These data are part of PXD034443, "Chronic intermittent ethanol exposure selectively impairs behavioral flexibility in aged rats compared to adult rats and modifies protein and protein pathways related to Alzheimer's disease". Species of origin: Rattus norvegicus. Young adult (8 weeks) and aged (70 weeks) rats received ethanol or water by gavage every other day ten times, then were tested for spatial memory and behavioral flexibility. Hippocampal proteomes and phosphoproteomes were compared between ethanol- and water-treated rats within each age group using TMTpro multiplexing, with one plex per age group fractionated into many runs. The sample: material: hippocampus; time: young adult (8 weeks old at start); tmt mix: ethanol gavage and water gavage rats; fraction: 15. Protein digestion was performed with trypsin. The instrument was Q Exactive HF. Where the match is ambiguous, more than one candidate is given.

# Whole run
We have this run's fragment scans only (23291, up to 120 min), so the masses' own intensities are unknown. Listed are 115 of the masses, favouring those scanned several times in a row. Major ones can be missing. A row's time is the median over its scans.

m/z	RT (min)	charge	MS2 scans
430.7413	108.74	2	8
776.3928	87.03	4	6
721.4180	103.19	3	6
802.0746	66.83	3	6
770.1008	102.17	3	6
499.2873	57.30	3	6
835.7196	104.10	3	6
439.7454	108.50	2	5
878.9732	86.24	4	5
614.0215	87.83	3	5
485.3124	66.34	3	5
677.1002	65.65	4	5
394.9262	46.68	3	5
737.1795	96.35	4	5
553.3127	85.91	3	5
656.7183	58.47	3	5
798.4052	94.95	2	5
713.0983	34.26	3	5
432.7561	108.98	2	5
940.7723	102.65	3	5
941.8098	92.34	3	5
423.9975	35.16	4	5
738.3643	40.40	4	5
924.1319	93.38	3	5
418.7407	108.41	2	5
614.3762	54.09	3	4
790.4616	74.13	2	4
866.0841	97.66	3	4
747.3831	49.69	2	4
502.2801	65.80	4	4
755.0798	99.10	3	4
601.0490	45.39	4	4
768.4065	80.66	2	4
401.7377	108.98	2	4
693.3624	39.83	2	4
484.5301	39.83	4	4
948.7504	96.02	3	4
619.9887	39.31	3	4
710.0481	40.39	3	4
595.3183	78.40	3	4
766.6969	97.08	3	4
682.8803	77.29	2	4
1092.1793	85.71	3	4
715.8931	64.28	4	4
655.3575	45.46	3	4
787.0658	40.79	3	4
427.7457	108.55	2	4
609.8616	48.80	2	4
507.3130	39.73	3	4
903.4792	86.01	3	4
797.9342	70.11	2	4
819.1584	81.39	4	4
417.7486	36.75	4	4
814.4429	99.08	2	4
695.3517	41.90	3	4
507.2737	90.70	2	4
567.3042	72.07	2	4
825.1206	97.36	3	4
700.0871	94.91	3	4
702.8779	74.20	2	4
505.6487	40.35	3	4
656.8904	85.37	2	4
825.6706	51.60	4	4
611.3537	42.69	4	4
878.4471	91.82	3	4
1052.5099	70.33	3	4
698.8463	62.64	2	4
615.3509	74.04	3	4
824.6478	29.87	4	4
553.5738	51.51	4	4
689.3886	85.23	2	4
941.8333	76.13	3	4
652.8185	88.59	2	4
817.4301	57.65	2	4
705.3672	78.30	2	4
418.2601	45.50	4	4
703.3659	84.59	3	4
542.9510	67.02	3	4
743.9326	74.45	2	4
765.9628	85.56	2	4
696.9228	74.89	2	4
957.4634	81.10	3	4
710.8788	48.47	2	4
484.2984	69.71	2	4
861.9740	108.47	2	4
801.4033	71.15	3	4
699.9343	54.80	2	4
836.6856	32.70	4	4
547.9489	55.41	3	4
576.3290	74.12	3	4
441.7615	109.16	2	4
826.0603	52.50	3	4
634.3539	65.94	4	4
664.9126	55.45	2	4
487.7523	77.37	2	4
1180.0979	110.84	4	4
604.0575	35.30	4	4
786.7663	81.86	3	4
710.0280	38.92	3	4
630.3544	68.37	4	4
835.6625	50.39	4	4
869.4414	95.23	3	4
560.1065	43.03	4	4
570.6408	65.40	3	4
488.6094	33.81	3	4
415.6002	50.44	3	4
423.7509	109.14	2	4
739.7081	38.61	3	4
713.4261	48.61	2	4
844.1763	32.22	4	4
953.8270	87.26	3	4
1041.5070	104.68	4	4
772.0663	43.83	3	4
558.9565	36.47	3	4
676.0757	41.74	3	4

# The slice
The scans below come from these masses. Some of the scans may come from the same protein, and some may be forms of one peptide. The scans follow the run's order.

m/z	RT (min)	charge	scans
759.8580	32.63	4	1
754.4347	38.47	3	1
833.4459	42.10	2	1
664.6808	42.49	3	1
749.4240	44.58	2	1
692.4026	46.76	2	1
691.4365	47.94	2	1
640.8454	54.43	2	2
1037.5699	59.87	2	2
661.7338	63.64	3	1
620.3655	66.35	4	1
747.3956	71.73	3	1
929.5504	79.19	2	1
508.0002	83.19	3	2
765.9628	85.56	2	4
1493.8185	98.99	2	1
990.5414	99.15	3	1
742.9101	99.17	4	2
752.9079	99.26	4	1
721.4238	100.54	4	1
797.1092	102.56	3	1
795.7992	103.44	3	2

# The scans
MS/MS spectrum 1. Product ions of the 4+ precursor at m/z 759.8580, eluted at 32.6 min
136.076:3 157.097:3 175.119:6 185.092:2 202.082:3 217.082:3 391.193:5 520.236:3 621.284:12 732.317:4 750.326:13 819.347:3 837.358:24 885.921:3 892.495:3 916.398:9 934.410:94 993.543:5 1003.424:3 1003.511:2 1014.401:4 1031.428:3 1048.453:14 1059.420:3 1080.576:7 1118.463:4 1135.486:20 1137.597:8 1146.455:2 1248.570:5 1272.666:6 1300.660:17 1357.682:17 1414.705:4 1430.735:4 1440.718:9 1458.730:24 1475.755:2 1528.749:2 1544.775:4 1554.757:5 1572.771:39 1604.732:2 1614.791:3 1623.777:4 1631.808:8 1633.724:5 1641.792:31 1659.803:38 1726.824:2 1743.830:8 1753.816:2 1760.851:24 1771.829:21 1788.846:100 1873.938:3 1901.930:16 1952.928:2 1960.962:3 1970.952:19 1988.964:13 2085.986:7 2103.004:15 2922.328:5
Suggested sequence: [+304.2071]-RGPNYTSGYGTNSELSNPSETESER
Probability correct: 99%
Protein: RNA-binding protein FXR1 (Fxr1, Q5XI81)
Peak annotations: {"175.119": "y1", "391.193": "y3", "520.236": "y4", "621.284": "y5", "750.326": "y6", "837.358": "y7", "934.410": "y8", "1048.453": "y9", "1135.486": "y10", "1248.570": "y11", "892.495": "b5", "993.543": "b6", "1080.576": "b7", "1137.597": "b8", "1300.660": "b9", "1357.682": "b10", "1458.730": "b11", "1572.771": "b12", "1659.803": "b13", "1788.846": "b14", "1901.930": "b15", "1988.964": "b16", "2103.004": "b17", "732.317": "y6-18", "819.347": "y7-18", "916.398": "y8-18", "1031.428": "y9-17", "1118.463": "y10-17", "1440.718": "b11-18", "1554.757": "b12-18", "1641.792": "b13-18", "1771.829": "b14-17", "885.921": "b14-18^2", "1970.952": "b16-18", "2085.986": "b17-17", "1272.666": "a9", "1430.735": "a11", "1544.775": "a12", "1631.808": "a13", "1760.851": "a14", "1873.938": "a15", "1960.962": "a16", "157.097": "internal-PS-28", "185.092": "internal-PS", "202.082": "internal-NS", "217.082": "internal-SE", "136.076": "imm Y"}

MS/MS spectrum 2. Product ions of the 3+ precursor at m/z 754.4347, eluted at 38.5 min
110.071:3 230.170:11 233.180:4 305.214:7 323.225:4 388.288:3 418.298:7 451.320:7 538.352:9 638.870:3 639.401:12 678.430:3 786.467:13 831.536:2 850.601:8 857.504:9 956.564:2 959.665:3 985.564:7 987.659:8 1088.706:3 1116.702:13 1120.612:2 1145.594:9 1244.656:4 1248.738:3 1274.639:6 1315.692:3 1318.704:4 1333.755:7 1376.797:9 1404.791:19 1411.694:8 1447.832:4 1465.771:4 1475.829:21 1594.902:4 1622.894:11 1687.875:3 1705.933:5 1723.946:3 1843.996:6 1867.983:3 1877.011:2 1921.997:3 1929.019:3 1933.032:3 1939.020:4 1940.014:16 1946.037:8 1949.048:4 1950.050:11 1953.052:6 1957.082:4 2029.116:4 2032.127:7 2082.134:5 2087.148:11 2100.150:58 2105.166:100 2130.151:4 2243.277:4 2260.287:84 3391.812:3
Suggested sequence: [+304.2071]-LK[+304.2071]HEC[+57.0215]GAAFTSK[+304.2071]
Probability correct: 99%
Protein: Cullin-4B (Cul4b, A6JMK5)
Peak annotations: {"451.320": "y1", "538.352": "y2", "639.401": "y3", "786.467": "y4", "857.504": "y5", "985.564": "y7", "1145.594": "y8", "1274.639": "y9", "1411.694": "y10", "1843.996": "y11", "418.298": "b1", "850.601": "b2", "987.659": "b3", "1116.702": "b4", "638.870": "b5^2", "1333.755": "b6", "1404.791": "b7", "1475.829": "b8", "1622.894": "b9", "1723.946": "b10", "1705.933": "b10-18", "959.665": "a3", "1088.706": "a4", "1376.797": "a7", "1447.832": "a8", "1594.902": "a9", "110.071": "imm H", "305.214": "tag ion"}

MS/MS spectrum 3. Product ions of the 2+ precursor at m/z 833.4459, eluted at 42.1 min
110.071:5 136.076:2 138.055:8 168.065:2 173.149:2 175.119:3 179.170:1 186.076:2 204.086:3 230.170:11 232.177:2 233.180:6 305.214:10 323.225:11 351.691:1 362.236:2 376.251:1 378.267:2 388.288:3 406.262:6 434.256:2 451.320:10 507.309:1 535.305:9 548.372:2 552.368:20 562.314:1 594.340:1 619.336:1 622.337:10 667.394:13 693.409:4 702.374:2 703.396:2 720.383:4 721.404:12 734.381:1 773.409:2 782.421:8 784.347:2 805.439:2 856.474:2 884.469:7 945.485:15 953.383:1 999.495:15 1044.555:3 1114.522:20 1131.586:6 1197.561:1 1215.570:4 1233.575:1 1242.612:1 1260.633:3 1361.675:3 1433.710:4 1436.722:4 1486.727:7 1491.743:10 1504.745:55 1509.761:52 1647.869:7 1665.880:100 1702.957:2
Suggested sequence: [+304.2071]-TQ[+0.9840]SVYDDTK[+304.2071]
Probability correct: 99%
Protein: Excitatory amino acid transporter 2 (Slc1a2, P31596)
Peak annotations: {"451.320": "y1", "552.368": "y2", "667.394": "y3", "782.421": "y4", "945.485": "y5", "1044.555": "y6", "1131.586": "y7", "1260.633": "y8", "406.262": "b1", "535.305": "b2", "622.337": "b3", "721.404": "b4", "884.469": "b5", "999.495": "b6", "1114.522": "b7", "1215.570": "b8", "1242.612": "y8-18", "703.396": "b4-18", "1197.561": "b8-18", "378.267": "a1", "507.309": "a2", "594.340": "a3", "693.409": "a4", "856.474": "a5", "1665.880": "parent", "136.076": "imm Y", "305.214": "tag ion"}

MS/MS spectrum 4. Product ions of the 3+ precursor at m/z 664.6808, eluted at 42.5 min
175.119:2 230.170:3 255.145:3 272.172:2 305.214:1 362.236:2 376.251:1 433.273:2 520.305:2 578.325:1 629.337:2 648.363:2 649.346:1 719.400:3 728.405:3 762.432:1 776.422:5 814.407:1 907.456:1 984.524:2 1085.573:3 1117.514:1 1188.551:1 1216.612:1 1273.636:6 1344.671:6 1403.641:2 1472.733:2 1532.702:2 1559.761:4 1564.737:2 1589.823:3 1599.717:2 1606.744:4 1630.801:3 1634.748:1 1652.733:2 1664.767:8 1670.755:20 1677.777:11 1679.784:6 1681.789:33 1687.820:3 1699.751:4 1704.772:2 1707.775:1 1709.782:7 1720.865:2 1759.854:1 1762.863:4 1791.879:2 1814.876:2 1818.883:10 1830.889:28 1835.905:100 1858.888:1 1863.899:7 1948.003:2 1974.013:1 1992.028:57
Suggested sequence: no reliable match

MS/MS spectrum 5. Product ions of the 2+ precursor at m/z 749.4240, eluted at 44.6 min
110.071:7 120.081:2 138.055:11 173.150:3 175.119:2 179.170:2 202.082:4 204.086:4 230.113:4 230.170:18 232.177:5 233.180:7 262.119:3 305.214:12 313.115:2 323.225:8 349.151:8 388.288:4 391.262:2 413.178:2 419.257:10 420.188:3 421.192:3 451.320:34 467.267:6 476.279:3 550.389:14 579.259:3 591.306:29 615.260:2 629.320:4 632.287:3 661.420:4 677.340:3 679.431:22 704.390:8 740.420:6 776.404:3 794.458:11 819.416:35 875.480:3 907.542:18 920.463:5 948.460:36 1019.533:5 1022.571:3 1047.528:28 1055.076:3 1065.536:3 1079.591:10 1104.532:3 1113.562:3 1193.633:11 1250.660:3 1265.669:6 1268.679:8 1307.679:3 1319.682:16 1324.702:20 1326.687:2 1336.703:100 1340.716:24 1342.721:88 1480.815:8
Suggested sequence: [+304.2071]-NGDLDEVK[+304.2071]
Probability correct: 99%
Protein: Myotrophin (Mtpn, P62775)
Peak annotations: {"451.320": "y1", "550.389": "y2", "679.431": "y3", "794.458": "y4", "907.542": "y5", "1022.571": "y6", "1079.591": "y7", "419.257": "b1", "476.279": "b2", "591.306": "b3", "704.390": "b4", "819.416": "b5", "948.460": "b6", "1047.528": "b7", "661.420": "y3-18", "391.262": "a1", "920.463": "a6", "1019.533": "a7", "740.420": "parent-18^2", "305.214": "tag ion"}

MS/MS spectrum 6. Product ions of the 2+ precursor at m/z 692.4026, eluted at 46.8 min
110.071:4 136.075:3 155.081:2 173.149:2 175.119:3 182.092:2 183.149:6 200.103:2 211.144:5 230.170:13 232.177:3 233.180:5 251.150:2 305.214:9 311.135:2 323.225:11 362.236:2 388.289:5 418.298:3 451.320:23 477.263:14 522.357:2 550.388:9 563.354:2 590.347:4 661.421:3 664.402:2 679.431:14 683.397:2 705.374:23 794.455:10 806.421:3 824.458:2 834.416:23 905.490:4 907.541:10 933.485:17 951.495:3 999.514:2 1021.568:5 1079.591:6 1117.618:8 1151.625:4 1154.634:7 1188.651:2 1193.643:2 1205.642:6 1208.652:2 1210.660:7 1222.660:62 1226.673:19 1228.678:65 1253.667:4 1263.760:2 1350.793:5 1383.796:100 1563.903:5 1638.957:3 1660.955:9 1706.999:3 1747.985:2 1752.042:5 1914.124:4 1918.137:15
Against scan 5, this peptide measures about 114.04 Da lighter. Recurring here: scan 5's y1, y2, y3, y4 and y5. Moved by the same mass: scan 5's b2 to 362.236 (b1 here), b3 to 477.263 (b2 here), b4 to 590.347 (b3 here), b5 to 705.374 (b4 here), b6 to 834.416 (b5 here).
Suggested sequence: [+304.2071]-GDLDEVK[+304.2071]
Probability correct: 99%
Protein: Myotrophin (Mtpn, P62775)
Peak annotations: {"451.320": "y1", "550.388": "y2", "679.431": "y3", "794.455": "y4", "907.541": "y5", "362.236": "b1", "477.263": "b2", "590.347": "b3", "705.374": "b4", "834.416": "b5", "933.485": "b6", "661.421": "y3-18", "806.421": "a5", "905.490": "a6", "683.397": "parent-18^2", "1383.796": "parent", "305.214": "tag ion"}

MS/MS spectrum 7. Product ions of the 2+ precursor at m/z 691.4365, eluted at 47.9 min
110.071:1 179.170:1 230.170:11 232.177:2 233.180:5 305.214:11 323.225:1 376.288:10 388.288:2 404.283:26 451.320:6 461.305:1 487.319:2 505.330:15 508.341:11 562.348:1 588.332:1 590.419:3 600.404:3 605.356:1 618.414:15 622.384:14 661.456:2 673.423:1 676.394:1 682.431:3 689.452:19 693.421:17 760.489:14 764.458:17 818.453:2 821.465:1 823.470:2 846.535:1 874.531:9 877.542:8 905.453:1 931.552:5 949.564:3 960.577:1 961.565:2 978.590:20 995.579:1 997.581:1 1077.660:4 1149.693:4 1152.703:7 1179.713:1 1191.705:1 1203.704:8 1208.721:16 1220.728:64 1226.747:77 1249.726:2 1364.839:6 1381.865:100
Suggested sequence: [+304.2071]-VTLAANGK[+304.2071]
Probability correct: 99%
Protein: Excitatory amino acid transporter 2 (Slc1a2, P31596)
Peak annotations: {"451.320": "y1", "508.341": "y2", "622.384": "y3", "693.421": "y4", "764.458": "y5", "877.542": "y6", "978.590": "y7", "404.283": "b1", "505.330": "b2", "618.414": "b3", "689.452": "b4", "760.489": "b5", "874.531": "b6", "931.552": "b7", "605.356": "y3-17", "676.394": "y4-17", "960.577": "y7-18", "961.565": "y7-17", "487.319": "b2-18", "600.404": "b3-18", "376.288": "a1", "590.419": "a3", "661.456": "a4", "846.535": "a6", "682.431": "parent-18^2", "1381.865": "parent", "305.214": "tag ion"}

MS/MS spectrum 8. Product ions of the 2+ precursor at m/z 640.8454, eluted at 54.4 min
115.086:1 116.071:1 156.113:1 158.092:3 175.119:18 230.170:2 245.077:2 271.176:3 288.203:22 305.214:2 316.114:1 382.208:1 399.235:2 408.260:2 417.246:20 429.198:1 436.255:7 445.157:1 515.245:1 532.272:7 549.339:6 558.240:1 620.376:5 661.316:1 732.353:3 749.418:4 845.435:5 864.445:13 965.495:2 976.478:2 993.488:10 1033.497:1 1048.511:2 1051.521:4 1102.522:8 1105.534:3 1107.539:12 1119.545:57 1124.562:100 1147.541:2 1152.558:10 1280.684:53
Suggested sequence: [+304.2071]-MLAEDELR
Probability correct: 99%
Protein: ADP-ribosylation factor 1 (Arf1, P84079) (or a close relative)
Peak annotations: {"175.119": "y1", "288.203": "y2", "417.246": "y3", "532.272": "y4", "661.316": "y5", "732.353": "y6", "845.435": "y7", "436.255": "b1", "549.339": "b2", "620.376": "b3", "749.418": "b4", "864.445": "b5", "993.488": "b6", "158.092": "y1-17", "271.176": "y2-17", "399.235": "y3-18", "515.245": "y4-17", "408.260": "a1", "965.495": "a6", "1280.684": "parent", "316.114": "internal-AED", "429.198": "internal-LAED", "445.157": "internal-AEDE", "305.214": "tag ion"}

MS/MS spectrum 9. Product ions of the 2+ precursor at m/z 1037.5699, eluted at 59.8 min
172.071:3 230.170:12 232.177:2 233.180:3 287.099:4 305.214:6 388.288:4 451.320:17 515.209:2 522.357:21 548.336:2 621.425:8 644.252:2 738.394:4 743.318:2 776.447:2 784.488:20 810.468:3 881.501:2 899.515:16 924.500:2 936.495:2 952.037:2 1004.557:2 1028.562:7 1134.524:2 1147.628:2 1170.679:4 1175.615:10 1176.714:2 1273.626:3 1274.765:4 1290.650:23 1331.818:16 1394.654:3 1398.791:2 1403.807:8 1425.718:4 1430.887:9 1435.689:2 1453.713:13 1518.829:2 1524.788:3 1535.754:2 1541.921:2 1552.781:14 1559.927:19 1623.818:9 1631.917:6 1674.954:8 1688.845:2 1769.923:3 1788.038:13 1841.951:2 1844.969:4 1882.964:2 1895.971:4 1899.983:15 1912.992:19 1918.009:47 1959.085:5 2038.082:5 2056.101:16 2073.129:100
Suggested sequence: NGDLDEVK[+304.2071]DYVAK[+304.2071]
Probability correct: 99%
Protein: Myotrophin (Mtpn, P62775)
Peak annotations: {"451.320": "y1", "522.357": "y2", "621.425": "y3", "784.488": "y4", "899.515": "y5", "1331.818": "y6", "1430.887": "y7", "1559.927": "y8", "1674.954": "y9", "1788.038": "y10", "952.037": "y11^2", "172.071": "b2", "287.099": "b3", "515.209": "b5", "644.252": "b6", "743.318": "b7", "1175.615": "b8", "1290.650": "b9", "1453.713": "b10", "1552.781": "b11", "1623.818": "b12", "881.501": "y5-18", "1541.921": "y8-18", "1273.626": "b9-17", "1435.689": "b10-18", "1535.754": "b11-17", "1147.628": "a8", "1425.718": "a10", "1524.788": "a11", "1028.562": "parent-18^2", "548.336": "internal-K[+304.2071]D", "776.447": "internal-DEVK[+304.2071]", "810.468": "internal-VK[+304.2071]DY", "305.214": "tag ion"}

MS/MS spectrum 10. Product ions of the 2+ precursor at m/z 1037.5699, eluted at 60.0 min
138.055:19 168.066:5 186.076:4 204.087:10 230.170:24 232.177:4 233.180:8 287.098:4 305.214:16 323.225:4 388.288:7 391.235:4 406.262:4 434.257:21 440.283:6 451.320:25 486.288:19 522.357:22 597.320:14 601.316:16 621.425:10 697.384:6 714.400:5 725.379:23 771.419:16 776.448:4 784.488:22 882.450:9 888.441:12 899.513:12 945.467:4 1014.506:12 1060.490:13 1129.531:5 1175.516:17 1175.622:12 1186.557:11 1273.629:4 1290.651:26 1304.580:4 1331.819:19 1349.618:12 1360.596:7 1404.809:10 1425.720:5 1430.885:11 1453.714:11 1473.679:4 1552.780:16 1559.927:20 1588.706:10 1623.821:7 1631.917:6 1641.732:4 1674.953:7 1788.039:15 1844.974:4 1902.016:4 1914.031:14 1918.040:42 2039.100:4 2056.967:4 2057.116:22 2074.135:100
The same precursor as scan 9 and at about the same time. Shared peaks include that scan's y3, y4, y5, y6, y7, y8, y9 and y10.
Suggested sequence: NGDLDEVK[+304.2071]DYVAK[+304.2071]
Probability correct: 99%
Protein: Myotrophin (Mtpn, P62775)
Peak annotations: {"451.320": "y1", "522.357": "y2", "621.425": "y3", "784.488": "y4", "899.513": "y5", "1331.819": "y6", "1430.885": "y7", "1559.927": "y8", "1674.953": "y9", "1788.039": "y10", "287.098": "b3", "1175.622": "b8", "1290.651": "b9", "1453.714": "b10", "1552.780": "b11", "1623.821": "b12", "1273.629": "b9-17", "1425.720": "a10", "2074.135": "parent", "776.448": "internal-DEVK[+304.2071]", "305.214": "tag ion"}

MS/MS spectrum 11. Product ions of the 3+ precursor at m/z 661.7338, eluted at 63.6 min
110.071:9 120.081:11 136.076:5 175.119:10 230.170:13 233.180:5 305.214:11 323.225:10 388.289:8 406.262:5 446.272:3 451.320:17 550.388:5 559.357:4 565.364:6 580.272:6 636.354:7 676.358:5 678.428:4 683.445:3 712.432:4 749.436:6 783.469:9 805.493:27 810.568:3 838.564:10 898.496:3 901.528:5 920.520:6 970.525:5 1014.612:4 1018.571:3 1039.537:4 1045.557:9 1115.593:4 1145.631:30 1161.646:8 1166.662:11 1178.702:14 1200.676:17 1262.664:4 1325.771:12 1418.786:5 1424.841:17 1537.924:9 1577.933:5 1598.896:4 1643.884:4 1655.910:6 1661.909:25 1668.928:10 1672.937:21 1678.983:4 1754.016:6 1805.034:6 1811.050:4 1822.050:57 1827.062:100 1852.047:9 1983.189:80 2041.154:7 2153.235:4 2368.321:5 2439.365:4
Suggested sequence: [+304.2071]-TK[+304.2071]PQDFVILASR
Probability correct: 99%
Protein: Acyl-coenzyme A thioesterase 11 (Acot11, F1LX28)
Peak annotations: {"175.119": "y1", "446.272": "y4", "559.357": "y5", "805.493": "y7", "920.520": "y8", "1145.631": "y10", "1577.933": "y11", "406.262": "b1", "838.564": "b2", "1178.702": "b5", "1325.771": "b6", "1424.841": "b7", "1537.924": "b8", "810.568": "a2", "1983.189": "parent", "120.081": "imm F", "305.214": "tag ion"}

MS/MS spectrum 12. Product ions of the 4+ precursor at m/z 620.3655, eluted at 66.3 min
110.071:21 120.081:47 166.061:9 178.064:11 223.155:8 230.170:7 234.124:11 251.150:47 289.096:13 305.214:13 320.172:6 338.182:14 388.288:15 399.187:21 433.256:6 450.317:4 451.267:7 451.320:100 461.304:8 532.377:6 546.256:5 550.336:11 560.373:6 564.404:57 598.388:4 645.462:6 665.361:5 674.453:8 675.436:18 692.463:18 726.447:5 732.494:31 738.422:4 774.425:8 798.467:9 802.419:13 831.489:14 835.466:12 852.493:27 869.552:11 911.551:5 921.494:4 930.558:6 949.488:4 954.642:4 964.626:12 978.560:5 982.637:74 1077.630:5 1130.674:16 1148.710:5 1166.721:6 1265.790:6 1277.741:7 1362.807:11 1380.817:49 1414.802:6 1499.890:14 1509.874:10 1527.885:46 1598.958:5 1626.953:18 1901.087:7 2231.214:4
Suggested sequence: LHSLVK[+304.2071]PSVDFVC[+57.0215]QLK[+304.2071]
Probability correct: 99%
Protein: Glutathione S-transferase LANCL1 (Lancl1, Q9QX69)
Peak annotations: {"451.320": "y1", "564.404": "y2", "692.463": "y3", "852.493": "y4", "251.150": "b2", "338.182": "b3", "451.267": "b4", "550.336": "b5", "982.637": "b6", "1166.721": "b8", "1265.790": "b9", "1380.817": "b10", "1527.885": "b11", "1626.953": "b12", "674.453": "y3-18", "675.436": "y3-17", "835.466": "y4-17", "320.172": "b3-18", "433.256": "b4-18", "964.626": "b6-18", "1148.710": "b8-18", "1362.807": "b10-18", "1509.874": "b11-18", "223.155": "a2", "954.642": "a6", "1499.890": "a11", "1598.958": "a12", "289.096": "internal-C[+57.0215]Q", "399.187": "internal-PSVD", "532.377": "internal-VK[+304.2071]", "546.256": "internal-PSVDF", "645.462": "internal-LVK[+304.2071]", "732.494": "internal-SLVK[+304.2071]", "110.071": "imm H", "120.081": "imm F", "305.214": "tag ion"}

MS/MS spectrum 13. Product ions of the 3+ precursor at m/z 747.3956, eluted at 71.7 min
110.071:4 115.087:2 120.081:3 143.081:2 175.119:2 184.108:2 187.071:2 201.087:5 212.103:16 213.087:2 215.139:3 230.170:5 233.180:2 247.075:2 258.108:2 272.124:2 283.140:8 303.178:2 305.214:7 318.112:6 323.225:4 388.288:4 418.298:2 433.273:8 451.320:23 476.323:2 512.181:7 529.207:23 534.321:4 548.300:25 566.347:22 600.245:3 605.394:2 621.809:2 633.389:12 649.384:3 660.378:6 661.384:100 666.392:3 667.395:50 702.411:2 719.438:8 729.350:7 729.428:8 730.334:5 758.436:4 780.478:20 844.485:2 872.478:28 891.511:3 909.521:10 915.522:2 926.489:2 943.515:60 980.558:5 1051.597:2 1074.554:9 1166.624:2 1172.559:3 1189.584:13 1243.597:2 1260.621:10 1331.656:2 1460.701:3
Suggested sequence: [+304.2071]-QDLPNAMN[+0.9840]AAEITDK[+304.2071]
Probability correct: 99%
Protein: ADP-ribosylation factor 1 (Arf1, P84079) (or a close relative)
Peak annotations: {"451.320": "y1", "566.347": "y2", "667.395": "y3", "780.478": "y4", "909.521": "y5", "980.558": "y6", "1051.597": "y7", "1166.624": "y8", "433.273": "b1", "548.300": "b2", "661.384": "b3", "758.436": "b4", "872.478": "b5", "943.515": "b6", "1074.554": "b7", "1189.584": "b8", "1260.621": "b9", "1331.656": "b10", "1460.701": "b11", "649.384": "y3-18", "891.511": "y5-18", "926.489": "b6-17", "1172.559": "b8-17", "1243.597": "b9-17", "633.389": "a3", "844.485": "a5", "915.522": "a6", "115.087": "internal-AA-28", "143.081": "internal-AA", "184.108": "internal-PN-28", "187.071": "internal-N[+0.9840]A", "201.087": "internal-AE", "212.103": "internal-PN", "215.139": "internal-IT", "247.075": "internal-MN[+0.9840]", "258.108": "internal-N[+0.9840]AA", "272.124": "internal-AAE", "283.140": "internal-PNA", "318.112": "internal-AMN[+0.9840]", "529.207": "internal-PNAMN[+0.9840]", "600.245": "internal-PNAMN[+0.9840]A", "305.214": "tag ion"}

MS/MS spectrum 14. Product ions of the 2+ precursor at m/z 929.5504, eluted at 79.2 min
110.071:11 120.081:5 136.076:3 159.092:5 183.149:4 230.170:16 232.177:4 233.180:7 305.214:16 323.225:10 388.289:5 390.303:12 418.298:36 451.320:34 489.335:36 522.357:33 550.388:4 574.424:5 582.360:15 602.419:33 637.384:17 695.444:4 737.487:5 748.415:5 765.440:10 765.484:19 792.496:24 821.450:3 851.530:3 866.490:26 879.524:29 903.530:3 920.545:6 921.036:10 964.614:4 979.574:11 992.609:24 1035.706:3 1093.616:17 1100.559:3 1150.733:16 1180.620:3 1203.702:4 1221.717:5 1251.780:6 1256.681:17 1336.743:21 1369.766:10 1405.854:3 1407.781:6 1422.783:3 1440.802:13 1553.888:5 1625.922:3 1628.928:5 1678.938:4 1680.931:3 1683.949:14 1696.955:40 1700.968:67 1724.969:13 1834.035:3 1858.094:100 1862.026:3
Suggested sequence: [+304.2071]-LALYNLTQDAK[+304.2071]
Probability correct: 99%
Protein: Glutathione S-transferase LANCL1 (Lancl1, Q9QX69)
Peak annotations: {"451.320": "y1", "522.357": "y2", "637.384": "y3", "765.440": "y4", "866.490": "y5", "979.574": "y6", "1093.616": "y7", "1256.681": "y8", "1369.766": "y9", "1440.802": "y10", "418.298": "b1", "489.335": "b2", "602.419": "b3", "765.484": "b4", "879.524": "b5", "992.609": "b6", "1221.717": "b8", "1336.743": "b9", "1407.781": "b10", "748.415": "y4-17", "1422.783": "y10-18", "1203.702": "b8-18", "390.303": "a1", "574.424": "a3", "737.487": "a4", "851.530": "a5", "964.614": "a6", "920.545": "parent-18^2", "921.036": "parent-17^2", "1858.094": "parent", "136.076": "imm Y", "305.214": "tag ion"}

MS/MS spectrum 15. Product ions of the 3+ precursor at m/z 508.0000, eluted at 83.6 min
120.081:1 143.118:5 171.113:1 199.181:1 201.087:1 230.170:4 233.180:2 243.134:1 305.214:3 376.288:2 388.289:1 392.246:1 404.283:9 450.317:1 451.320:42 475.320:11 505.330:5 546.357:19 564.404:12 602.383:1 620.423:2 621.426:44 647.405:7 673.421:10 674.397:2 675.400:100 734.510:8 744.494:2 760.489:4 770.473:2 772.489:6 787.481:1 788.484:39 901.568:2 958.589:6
Suggested sequence: [+304.2071]-VAAEILGIK[+304.2071]
Probability correct: 99%
Protein: Ras-related protein Rab-28 (Rab28, P51158)
Peak annotations: {"451.320": "y1", "564.404": "y2", "621.426": "y3", "734.510": "y4", "404.283": "b1", "475.320": "b2", "546.357": "b3", "675.400": "b4", "788.484": "b5", "901.568": "b6", "958.589": "b7", "770.473": "b5-18", "376.288": "a1", "647.405": "a4", "760.489": "a5", "143.118": "internal-LG-28", "171.113": "internal-LG", "201.087": "internal-AE", "243.134": "internal-EI", "305.214": "tag ion"}

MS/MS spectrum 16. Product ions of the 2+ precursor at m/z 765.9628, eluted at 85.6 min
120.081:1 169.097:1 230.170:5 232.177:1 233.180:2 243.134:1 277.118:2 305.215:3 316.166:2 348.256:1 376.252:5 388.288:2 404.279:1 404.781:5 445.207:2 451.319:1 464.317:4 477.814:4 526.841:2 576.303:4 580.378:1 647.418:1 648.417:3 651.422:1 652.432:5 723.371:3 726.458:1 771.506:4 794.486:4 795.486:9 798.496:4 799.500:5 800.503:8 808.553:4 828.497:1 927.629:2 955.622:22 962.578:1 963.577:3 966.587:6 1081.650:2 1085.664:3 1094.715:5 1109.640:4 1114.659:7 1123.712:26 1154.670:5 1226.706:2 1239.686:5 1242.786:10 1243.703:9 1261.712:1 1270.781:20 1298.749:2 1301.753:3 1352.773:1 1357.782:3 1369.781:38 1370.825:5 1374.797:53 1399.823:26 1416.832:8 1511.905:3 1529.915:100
Suggested sequence: [+304.2071]-AK[+304.2071]FPAFEL
Probability correct: 99%
Protein: Glutathione S-transferase LANCL1 (Lancl1, Q9QX69)
Peak annotations: {"576.303": "y5", "723.371": "y6", "376.252": "b1", "808.553": "b2", "955.622": "b3", "526.841": "b4^2", "1123.712": "b5", "1270.781": "b6", "1399.823": "b7", "243.134": "y2-18", "348.256": "a1", "927.629": "a3", "1242.786": "a6", "316.166": "internal-FPA", "445.207": "internal-PAFE", "120.081": "imm F", "305.215": "tag ion"}

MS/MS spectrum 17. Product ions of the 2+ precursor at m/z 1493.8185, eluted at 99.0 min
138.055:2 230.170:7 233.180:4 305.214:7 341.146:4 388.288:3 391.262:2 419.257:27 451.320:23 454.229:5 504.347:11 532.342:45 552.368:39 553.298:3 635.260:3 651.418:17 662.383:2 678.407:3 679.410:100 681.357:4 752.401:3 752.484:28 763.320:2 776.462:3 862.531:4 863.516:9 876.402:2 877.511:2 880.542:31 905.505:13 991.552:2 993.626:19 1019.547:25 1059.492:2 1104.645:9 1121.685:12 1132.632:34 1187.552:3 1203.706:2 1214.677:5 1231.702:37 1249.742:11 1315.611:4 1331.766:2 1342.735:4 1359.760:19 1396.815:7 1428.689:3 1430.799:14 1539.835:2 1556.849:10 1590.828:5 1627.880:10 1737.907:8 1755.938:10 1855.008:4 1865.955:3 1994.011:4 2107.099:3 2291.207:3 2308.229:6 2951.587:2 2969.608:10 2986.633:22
Suggested sequence: [+304.2071]-NLFPENLVQAC[+57.0215]FQQIQTVTK[+304.2071]
Probability correct: 99%
Protein: Excitatory amino acid transporter 2 (Slc1a2, P31596)
Peak annotations: {"451.320": "y1", "552.368": "y2", "752.484": "y4", "880.542": "y5", "993.626": "y6", "1121.685": "y7", "1249.742": "y8", "1396.815": "y9", "1556.849": "y10", "1627.880": "y11", "1755.938": "y12", "1855.008": "y13", "2308.229": "y17", "419.257": "b1", "532.342": "b2", "679.410": "b3", "776.462": "b4", "905.505": "b5", "1019.547": "b6", "1132.632": "b7", "1231.702": "b8", "1359.760": "b9", "1430.799": "b10", "1590.828": "b11", "1737.907": "b12", "1865.955": "b13", "1994.011": "b14", "2107.099": "b15", "862.531": "y5-18", "863.516": "y5-17", "2291.207": "y17-17", "662.383": "b3-17", "1214.677": "b8-17", "1342.735": "b9-17", "391.262": "a1", "504.347": "a2", "651.418": "a3", "877.511": "a5", "991.552": "a6", "1104.645": "a7", "1203.706": "a8", "1331.766": "a9", "2986.633": "parent", "341.146": "internal-PEN", "454.229": "internal-PENL", "553.298": "internal-PENLV", "681.357": "internal-PENLVQ", "305.214": "tag ion"}

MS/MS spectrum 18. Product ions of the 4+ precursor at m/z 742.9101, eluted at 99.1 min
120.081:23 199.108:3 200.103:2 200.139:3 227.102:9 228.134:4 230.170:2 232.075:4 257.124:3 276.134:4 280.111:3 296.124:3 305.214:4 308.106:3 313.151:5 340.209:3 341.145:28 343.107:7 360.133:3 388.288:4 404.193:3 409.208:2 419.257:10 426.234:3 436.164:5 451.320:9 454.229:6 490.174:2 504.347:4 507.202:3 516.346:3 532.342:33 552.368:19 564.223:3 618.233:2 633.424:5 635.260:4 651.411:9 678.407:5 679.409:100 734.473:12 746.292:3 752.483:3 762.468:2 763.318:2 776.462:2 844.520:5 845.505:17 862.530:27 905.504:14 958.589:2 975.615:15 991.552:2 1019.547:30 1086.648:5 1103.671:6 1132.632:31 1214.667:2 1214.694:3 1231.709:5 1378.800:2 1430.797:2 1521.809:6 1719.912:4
Suggested sequence: no reliable match

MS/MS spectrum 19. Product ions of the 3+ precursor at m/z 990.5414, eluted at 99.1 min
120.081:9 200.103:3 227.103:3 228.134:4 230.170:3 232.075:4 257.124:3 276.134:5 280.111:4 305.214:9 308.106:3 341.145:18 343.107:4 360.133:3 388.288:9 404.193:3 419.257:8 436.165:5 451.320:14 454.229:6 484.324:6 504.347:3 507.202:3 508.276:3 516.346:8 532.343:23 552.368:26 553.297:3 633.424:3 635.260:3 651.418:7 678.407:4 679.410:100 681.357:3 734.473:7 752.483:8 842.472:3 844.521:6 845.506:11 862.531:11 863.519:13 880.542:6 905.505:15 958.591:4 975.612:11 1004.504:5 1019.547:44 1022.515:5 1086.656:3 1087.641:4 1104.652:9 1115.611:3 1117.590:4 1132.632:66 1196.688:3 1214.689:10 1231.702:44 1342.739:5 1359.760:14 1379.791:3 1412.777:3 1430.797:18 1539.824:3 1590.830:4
Against scan 17, this peptide measures about 17.02 Da lighter. Recurring here: that scan's b8, b9, b10, b11, y1, y2, y4 and y5. Shifted by that mass: that scan's y7 to 1104.652, y9 to 1379.791, y10 to 1539.824.
Suggested sequence: [+304.2071]-NLFPENLVQAC[+57.0215]FQQ[-17.0265]IQTVTK[+304.2071]
Probability correct: 65%
Next best: [+304.2071]-NLFPENLVQAC[+57.0215]FQQIQ[-17.0265]TVTK[+304.2071] 5%
The fragments leave the site open.
Protein: Excitatory amino acid transporter 2 (Slc1a2, P31596), if the peptide is right
Peak annotations, assuming the first: {"451.320": "y1", "552.368": "y2", "752.483": "y4", "880.542": "y5", "1104.652": "y7", "1379.791": "y9", "1539.824": "y10", "419.257": "b1", "532.343": "b2", "679.410": "b3", "905.505": "b5", "1019.547": "b6", "1132.632": "b7", "1231.702": "b8", "1359.760": "b9", "1430.797": "b10", "1590.830": "b11", "633.424": "y3-18", "734.473": "y4-18", "862.531": "y5-18", "863.519": "y5-17", "975.612": "y6-18", "1086.656": "y7-18", "1087.641": "y7-17", "1115.611": "b7-17", "1342.739": "b9-17", "1412.777": "b10-18", "504.347": "a2", "651.418": "a3", "200.103": "internal-QA", "227.103": "internal-PE", "228.134": "internal-NL", "232.075": "internal-AC[+57.0215]", "276.134": "internal-FQ", "280.111": "internal-C[+57.0215]F-28", "308.106": "internal-C[+57.0215]F", "341.145": "internal-PEN", "360.133": "internal-QAC[+57.0215]", "436.165": "internal-C[+57.0215]FQ", "454.229": "internal-PENL", "507.202": "internal-QAC[+57.0215]F", "553.297": "internal-PENLV", "681.357": "internal-PENLVQ", "120.081": "imm F", "305.214": "tag ion"}

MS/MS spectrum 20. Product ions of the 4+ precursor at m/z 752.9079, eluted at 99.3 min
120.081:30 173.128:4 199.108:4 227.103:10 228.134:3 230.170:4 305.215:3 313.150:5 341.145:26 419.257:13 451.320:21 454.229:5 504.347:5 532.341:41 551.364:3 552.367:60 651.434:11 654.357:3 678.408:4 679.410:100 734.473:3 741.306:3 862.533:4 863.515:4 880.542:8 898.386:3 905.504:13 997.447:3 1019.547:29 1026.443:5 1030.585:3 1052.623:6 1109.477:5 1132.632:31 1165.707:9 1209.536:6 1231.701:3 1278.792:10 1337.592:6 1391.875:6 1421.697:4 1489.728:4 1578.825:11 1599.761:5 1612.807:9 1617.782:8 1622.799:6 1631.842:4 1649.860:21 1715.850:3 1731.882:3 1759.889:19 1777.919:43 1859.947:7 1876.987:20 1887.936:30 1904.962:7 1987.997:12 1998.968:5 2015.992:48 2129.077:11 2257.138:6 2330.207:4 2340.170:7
Suggested sequence: unidentified

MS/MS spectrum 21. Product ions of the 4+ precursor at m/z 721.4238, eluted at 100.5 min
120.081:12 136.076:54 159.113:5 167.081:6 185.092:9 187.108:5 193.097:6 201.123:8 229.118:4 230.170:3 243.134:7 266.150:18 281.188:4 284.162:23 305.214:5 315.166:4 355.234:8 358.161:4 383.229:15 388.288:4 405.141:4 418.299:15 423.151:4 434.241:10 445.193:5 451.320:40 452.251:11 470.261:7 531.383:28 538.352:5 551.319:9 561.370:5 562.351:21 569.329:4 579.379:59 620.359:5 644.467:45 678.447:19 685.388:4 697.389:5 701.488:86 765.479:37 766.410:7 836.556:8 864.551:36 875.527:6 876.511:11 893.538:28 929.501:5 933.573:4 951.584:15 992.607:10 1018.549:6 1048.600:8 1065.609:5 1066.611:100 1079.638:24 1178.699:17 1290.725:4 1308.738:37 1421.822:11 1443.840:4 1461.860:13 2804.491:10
Suggested sequence: [+304.2071]-LLLGYSDIEIPSVVSVQSVQK[+304.2071]
Probability correct: 99%
Protein: Zinc finger and BTB domain containing 20 (Zbtb20, D4A1U1)
Peak annotations: {"451.320": "y1", "579.379": "y2", "678.447": "y3", "765.479": "y4", "893.538": "y5", "992.607": "y6", "1079.638": "y7", "1178.699": "y8", "1461.860": "y11", "418.299": "b1", "531.383": "b2", "644.467": "b3", "701.488": "b4", "864.551": "b5", "951.584": "b6", "1066.611": "b7", "1308.738": "b9", "1421.822": "b10", "561.370": "y2-18", "562.351": "y2-17", "875.527": "y5-18", "876.511": "y5-17", "1443.840": "y11-18", "933.573": "b6-18", "1048.600": "b7-18", "1290.725": "b9-18", "836.556": "a5", "159.113": "internal-SV-28", "167.081": "internal-PS-18", "185.092": "internal-PS", "187.108": "internal-SV", "201.123": "internal-DI-28", "229.118": "internal-DI", "243.134": "internal-IE", "266.150": "internal-PSV-18", "284.162": "internal-PSV", "315.166": "internal-SVQ", "358.161": "internal-DIE", "383.229": "internal-PSVV", "423.151": "internal-GYSD", "445.193": "internal-SDIE", "470.261": "internal-PSVVS", "569.329": "internal-PSVVSV", "136.076": "imm Y", "305.214": "tag ion"}

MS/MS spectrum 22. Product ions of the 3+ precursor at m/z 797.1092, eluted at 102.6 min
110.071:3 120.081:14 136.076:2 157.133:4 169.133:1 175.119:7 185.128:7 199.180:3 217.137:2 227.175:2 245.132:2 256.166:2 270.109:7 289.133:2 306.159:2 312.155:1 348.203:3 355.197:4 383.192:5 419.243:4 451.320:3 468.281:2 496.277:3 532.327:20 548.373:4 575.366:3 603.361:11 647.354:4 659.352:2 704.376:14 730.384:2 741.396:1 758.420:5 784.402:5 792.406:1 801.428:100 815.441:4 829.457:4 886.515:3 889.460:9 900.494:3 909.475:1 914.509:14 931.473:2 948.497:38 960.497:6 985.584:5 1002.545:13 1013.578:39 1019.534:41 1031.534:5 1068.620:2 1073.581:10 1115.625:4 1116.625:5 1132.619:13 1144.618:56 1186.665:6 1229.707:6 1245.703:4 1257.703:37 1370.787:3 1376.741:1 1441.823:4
Suggested sequence: LAAPIHPDVVMLIAFPGDILMR
Probability correct: 99%
Protein: Excitatory amino acid transporter 2 (Slc1a2, P31596)
Peak annotations: {"175.119": "y1", "306.159": "y2", "419.243": "y3", "532.327": "y4", "647.354": "y5", "704.376": "y6", "801.428": "y7", "948.497": "y8", "1019.534": "y9", "1132.619": "y10", "1245.703": "y11", "1376.741": "y12", "185.128": "b2", "256.166": "b3", "603.361": "b6", "815.441": "b8", "914.509": "b9", "1013.578": "b10", "1144.618": "b11", "1257.703": "b12", "1370.787": "b13", "1441.823": "b14", "289.133": "y2-17", "784.402": "y7-17", "931.473": "y8-17", "157.133": "a2", "575.366": "a6", "886.515": "a9", "985.584": "a10", "1116.625": "a11", "1229.707": "a12", "199.180": "internal-LI-28", "217.137": "internal-ML-28", "227.175": "internal-LI", "245.132": "internal-ML", "270.109": "internal-PGD", "312.155": "internal-PDV", "348.203": "internal-PIH", "383.192": "internal-PGDI", "496.277": "internal-PGDIL", "659.352": "internal-PIHPDV", "110.071": "imm H", "120.081": "imm F"}

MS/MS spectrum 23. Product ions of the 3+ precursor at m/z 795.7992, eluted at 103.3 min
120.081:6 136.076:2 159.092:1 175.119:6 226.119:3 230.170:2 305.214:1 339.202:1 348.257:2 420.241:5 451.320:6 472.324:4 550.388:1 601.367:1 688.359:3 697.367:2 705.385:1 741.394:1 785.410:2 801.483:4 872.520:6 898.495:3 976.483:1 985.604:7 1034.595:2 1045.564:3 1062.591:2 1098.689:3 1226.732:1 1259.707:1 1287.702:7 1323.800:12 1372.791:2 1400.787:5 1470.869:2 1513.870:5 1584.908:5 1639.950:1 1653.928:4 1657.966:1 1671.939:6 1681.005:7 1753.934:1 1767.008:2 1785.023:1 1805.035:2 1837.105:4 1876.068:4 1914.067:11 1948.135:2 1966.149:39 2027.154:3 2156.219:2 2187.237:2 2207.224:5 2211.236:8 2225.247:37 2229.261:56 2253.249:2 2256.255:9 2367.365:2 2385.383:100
Suggested sequence: [+304.2071]-DERPLFPQILASIELLAR
Probability correct: 99%
Protein: non-specific serine/threonine protein kinase (Braf, A0ABK0LDY4)
Peak annotations: {"175.119": "y1", "472.324": "y4", "601.367": "y5", "801.483": "y7", "872.520": "y8", "985.604": "y9", "1098.689": "y10", "1323.800": "y12", "1470.869": "y13", "1681.005": "y15", "1837.105": "y16", "1966.149": "y17", "420.241": "b1", "705.385": "b3", "1062.591": "b6", "1287.702": "b8", "1400.787": "b9", "1513.870": "b10", "1584.908": "b11", "1671.939": "b12", "1785.023": "b13", "1914.067": "b14", "2027.154": "b15", "1948.135": "y17-18", "688.359": "b3-17", "785.410": "b4-17", "898.495": "b5-17", "1045.564": "b6-17", "1653.928": "b12-18", "1767.008": "b13-18", "1034.595": "a6", "1259.707": "a8", "1372.791": "a9", "2385.383": "parent", "226.119": "internal-PQ", "339.202": "internal-PQI", "120.081": "imm F", "305.214": "tag ion"}

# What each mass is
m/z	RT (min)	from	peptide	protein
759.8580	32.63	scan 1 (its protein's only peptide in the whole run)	[+304.2071]-RGPNYTSGYGTNSELSNPSETESER	Fxr1 (rests on one peptide)
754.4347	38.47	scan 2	[+304.2071]-LK[+304.2071]HEC[+57.0215]GAAFTSK[+304.2071]	Cul4b
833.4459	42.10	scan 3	[+304.2071]-TQ[+0.9840]SVYDDTK[+304.2071]	Slc1a2
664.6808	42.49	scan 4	unknown	-
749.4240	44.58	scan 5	[+304.2071]-NGDLDEVK[+304.2071]	Mtpn
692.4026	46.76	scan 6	[+304.2071]-GDLDEVK[+304.2071]	Mtpn
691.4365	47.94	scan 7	[+304.2071]-VTLAANGK[+304.2071]	Slc1a2
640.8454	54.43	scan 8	[+304.2071]-MLAEDELR	Arf1 (or a close relative)
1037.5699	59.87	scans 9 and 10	NGDLDEVK[+304.2071]DYVAK[+304.2071]	Mtpn
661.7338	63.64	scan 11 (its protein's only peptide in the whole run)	[+304.2071]-TK[+304.2071]PQDFVILASR	Acot11 (rests on one peptide)
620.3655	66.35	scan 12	LHSLVK[+304.2071]PSVDFVC[+57.0215]QLK[+304.2071]	Lancl1
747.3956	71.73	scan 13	[+304.2071]-QDLPNAMN[+0.9840]AAEITDK[+304.2071]	Arf1 (or a close relative)
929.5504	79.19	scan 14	[+304.2071]-LALYNLTQDAK[+304.2071]	Lancl1
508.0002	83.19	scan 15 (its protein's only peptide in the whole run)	[+304.2071]-VAAEILGIK[+304.2071]	Rab28 (rests on one peptide)
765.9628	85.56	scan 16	[+304.2071]-AK[+304.2071]FPAFEL	Lancl1
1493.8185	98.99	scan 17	[+304.2071]-NLFPENLVQAC[+57.0215]FQQIQTVTK[+304.2071]	Slc1a2
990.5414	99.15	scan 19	[+304.2071]-NLFPENLVQAC[+57.0215]FQQ[-17.0265]IQTVTK[+304.2071] (uncertain)	Slc1a2, if the peptide is right
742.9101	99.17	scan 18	unknown	-
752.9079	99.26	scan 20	unknown	-
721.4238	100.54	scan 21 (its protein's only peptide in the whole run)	[+304.2071]-LLLGYSDIEIPSVVSVQSVQK[+304.2071]	Zbtb20 (rests on one peptide)
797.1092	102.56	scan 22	LAAPIHPDVVMLIAFPGDILMR	Slc1a2
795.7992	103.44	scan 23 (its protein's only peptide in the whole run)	[+304.2071]-DERPLFPQILASIELLAR	Braf (rests on one peptide)

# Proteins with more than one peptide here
- Scans 3, 7, 17 and 22: 4 peptides of Excitatory amino acid transporter 2 (Slc1a2, P31596). These scans cover residues 66-87, 174-193, 518-526 and 551-558 of its 573 residues. Scan 19 may belong here too.
- Scans 5, 6, 9 and 10: 3 peptides of Myotrophin (Mtpn, P62775). These scans cover residues 12-24 of its 118 residues.
- Scans 8 and 13: 2 peptides of ADP-ribosylation factor 1 (Arf1, P84079). These scans cover residues 110-117 and 128-142 of its 181 residues. Each could also come from a close relative.
- Scans 12, 14 and 16: 3 peptides of Glutathione S-transferase LANCL1 (Lancl1, Q9QX69). These scans cover residues 240-255, 333-343 and 392-399 of its 399 residues.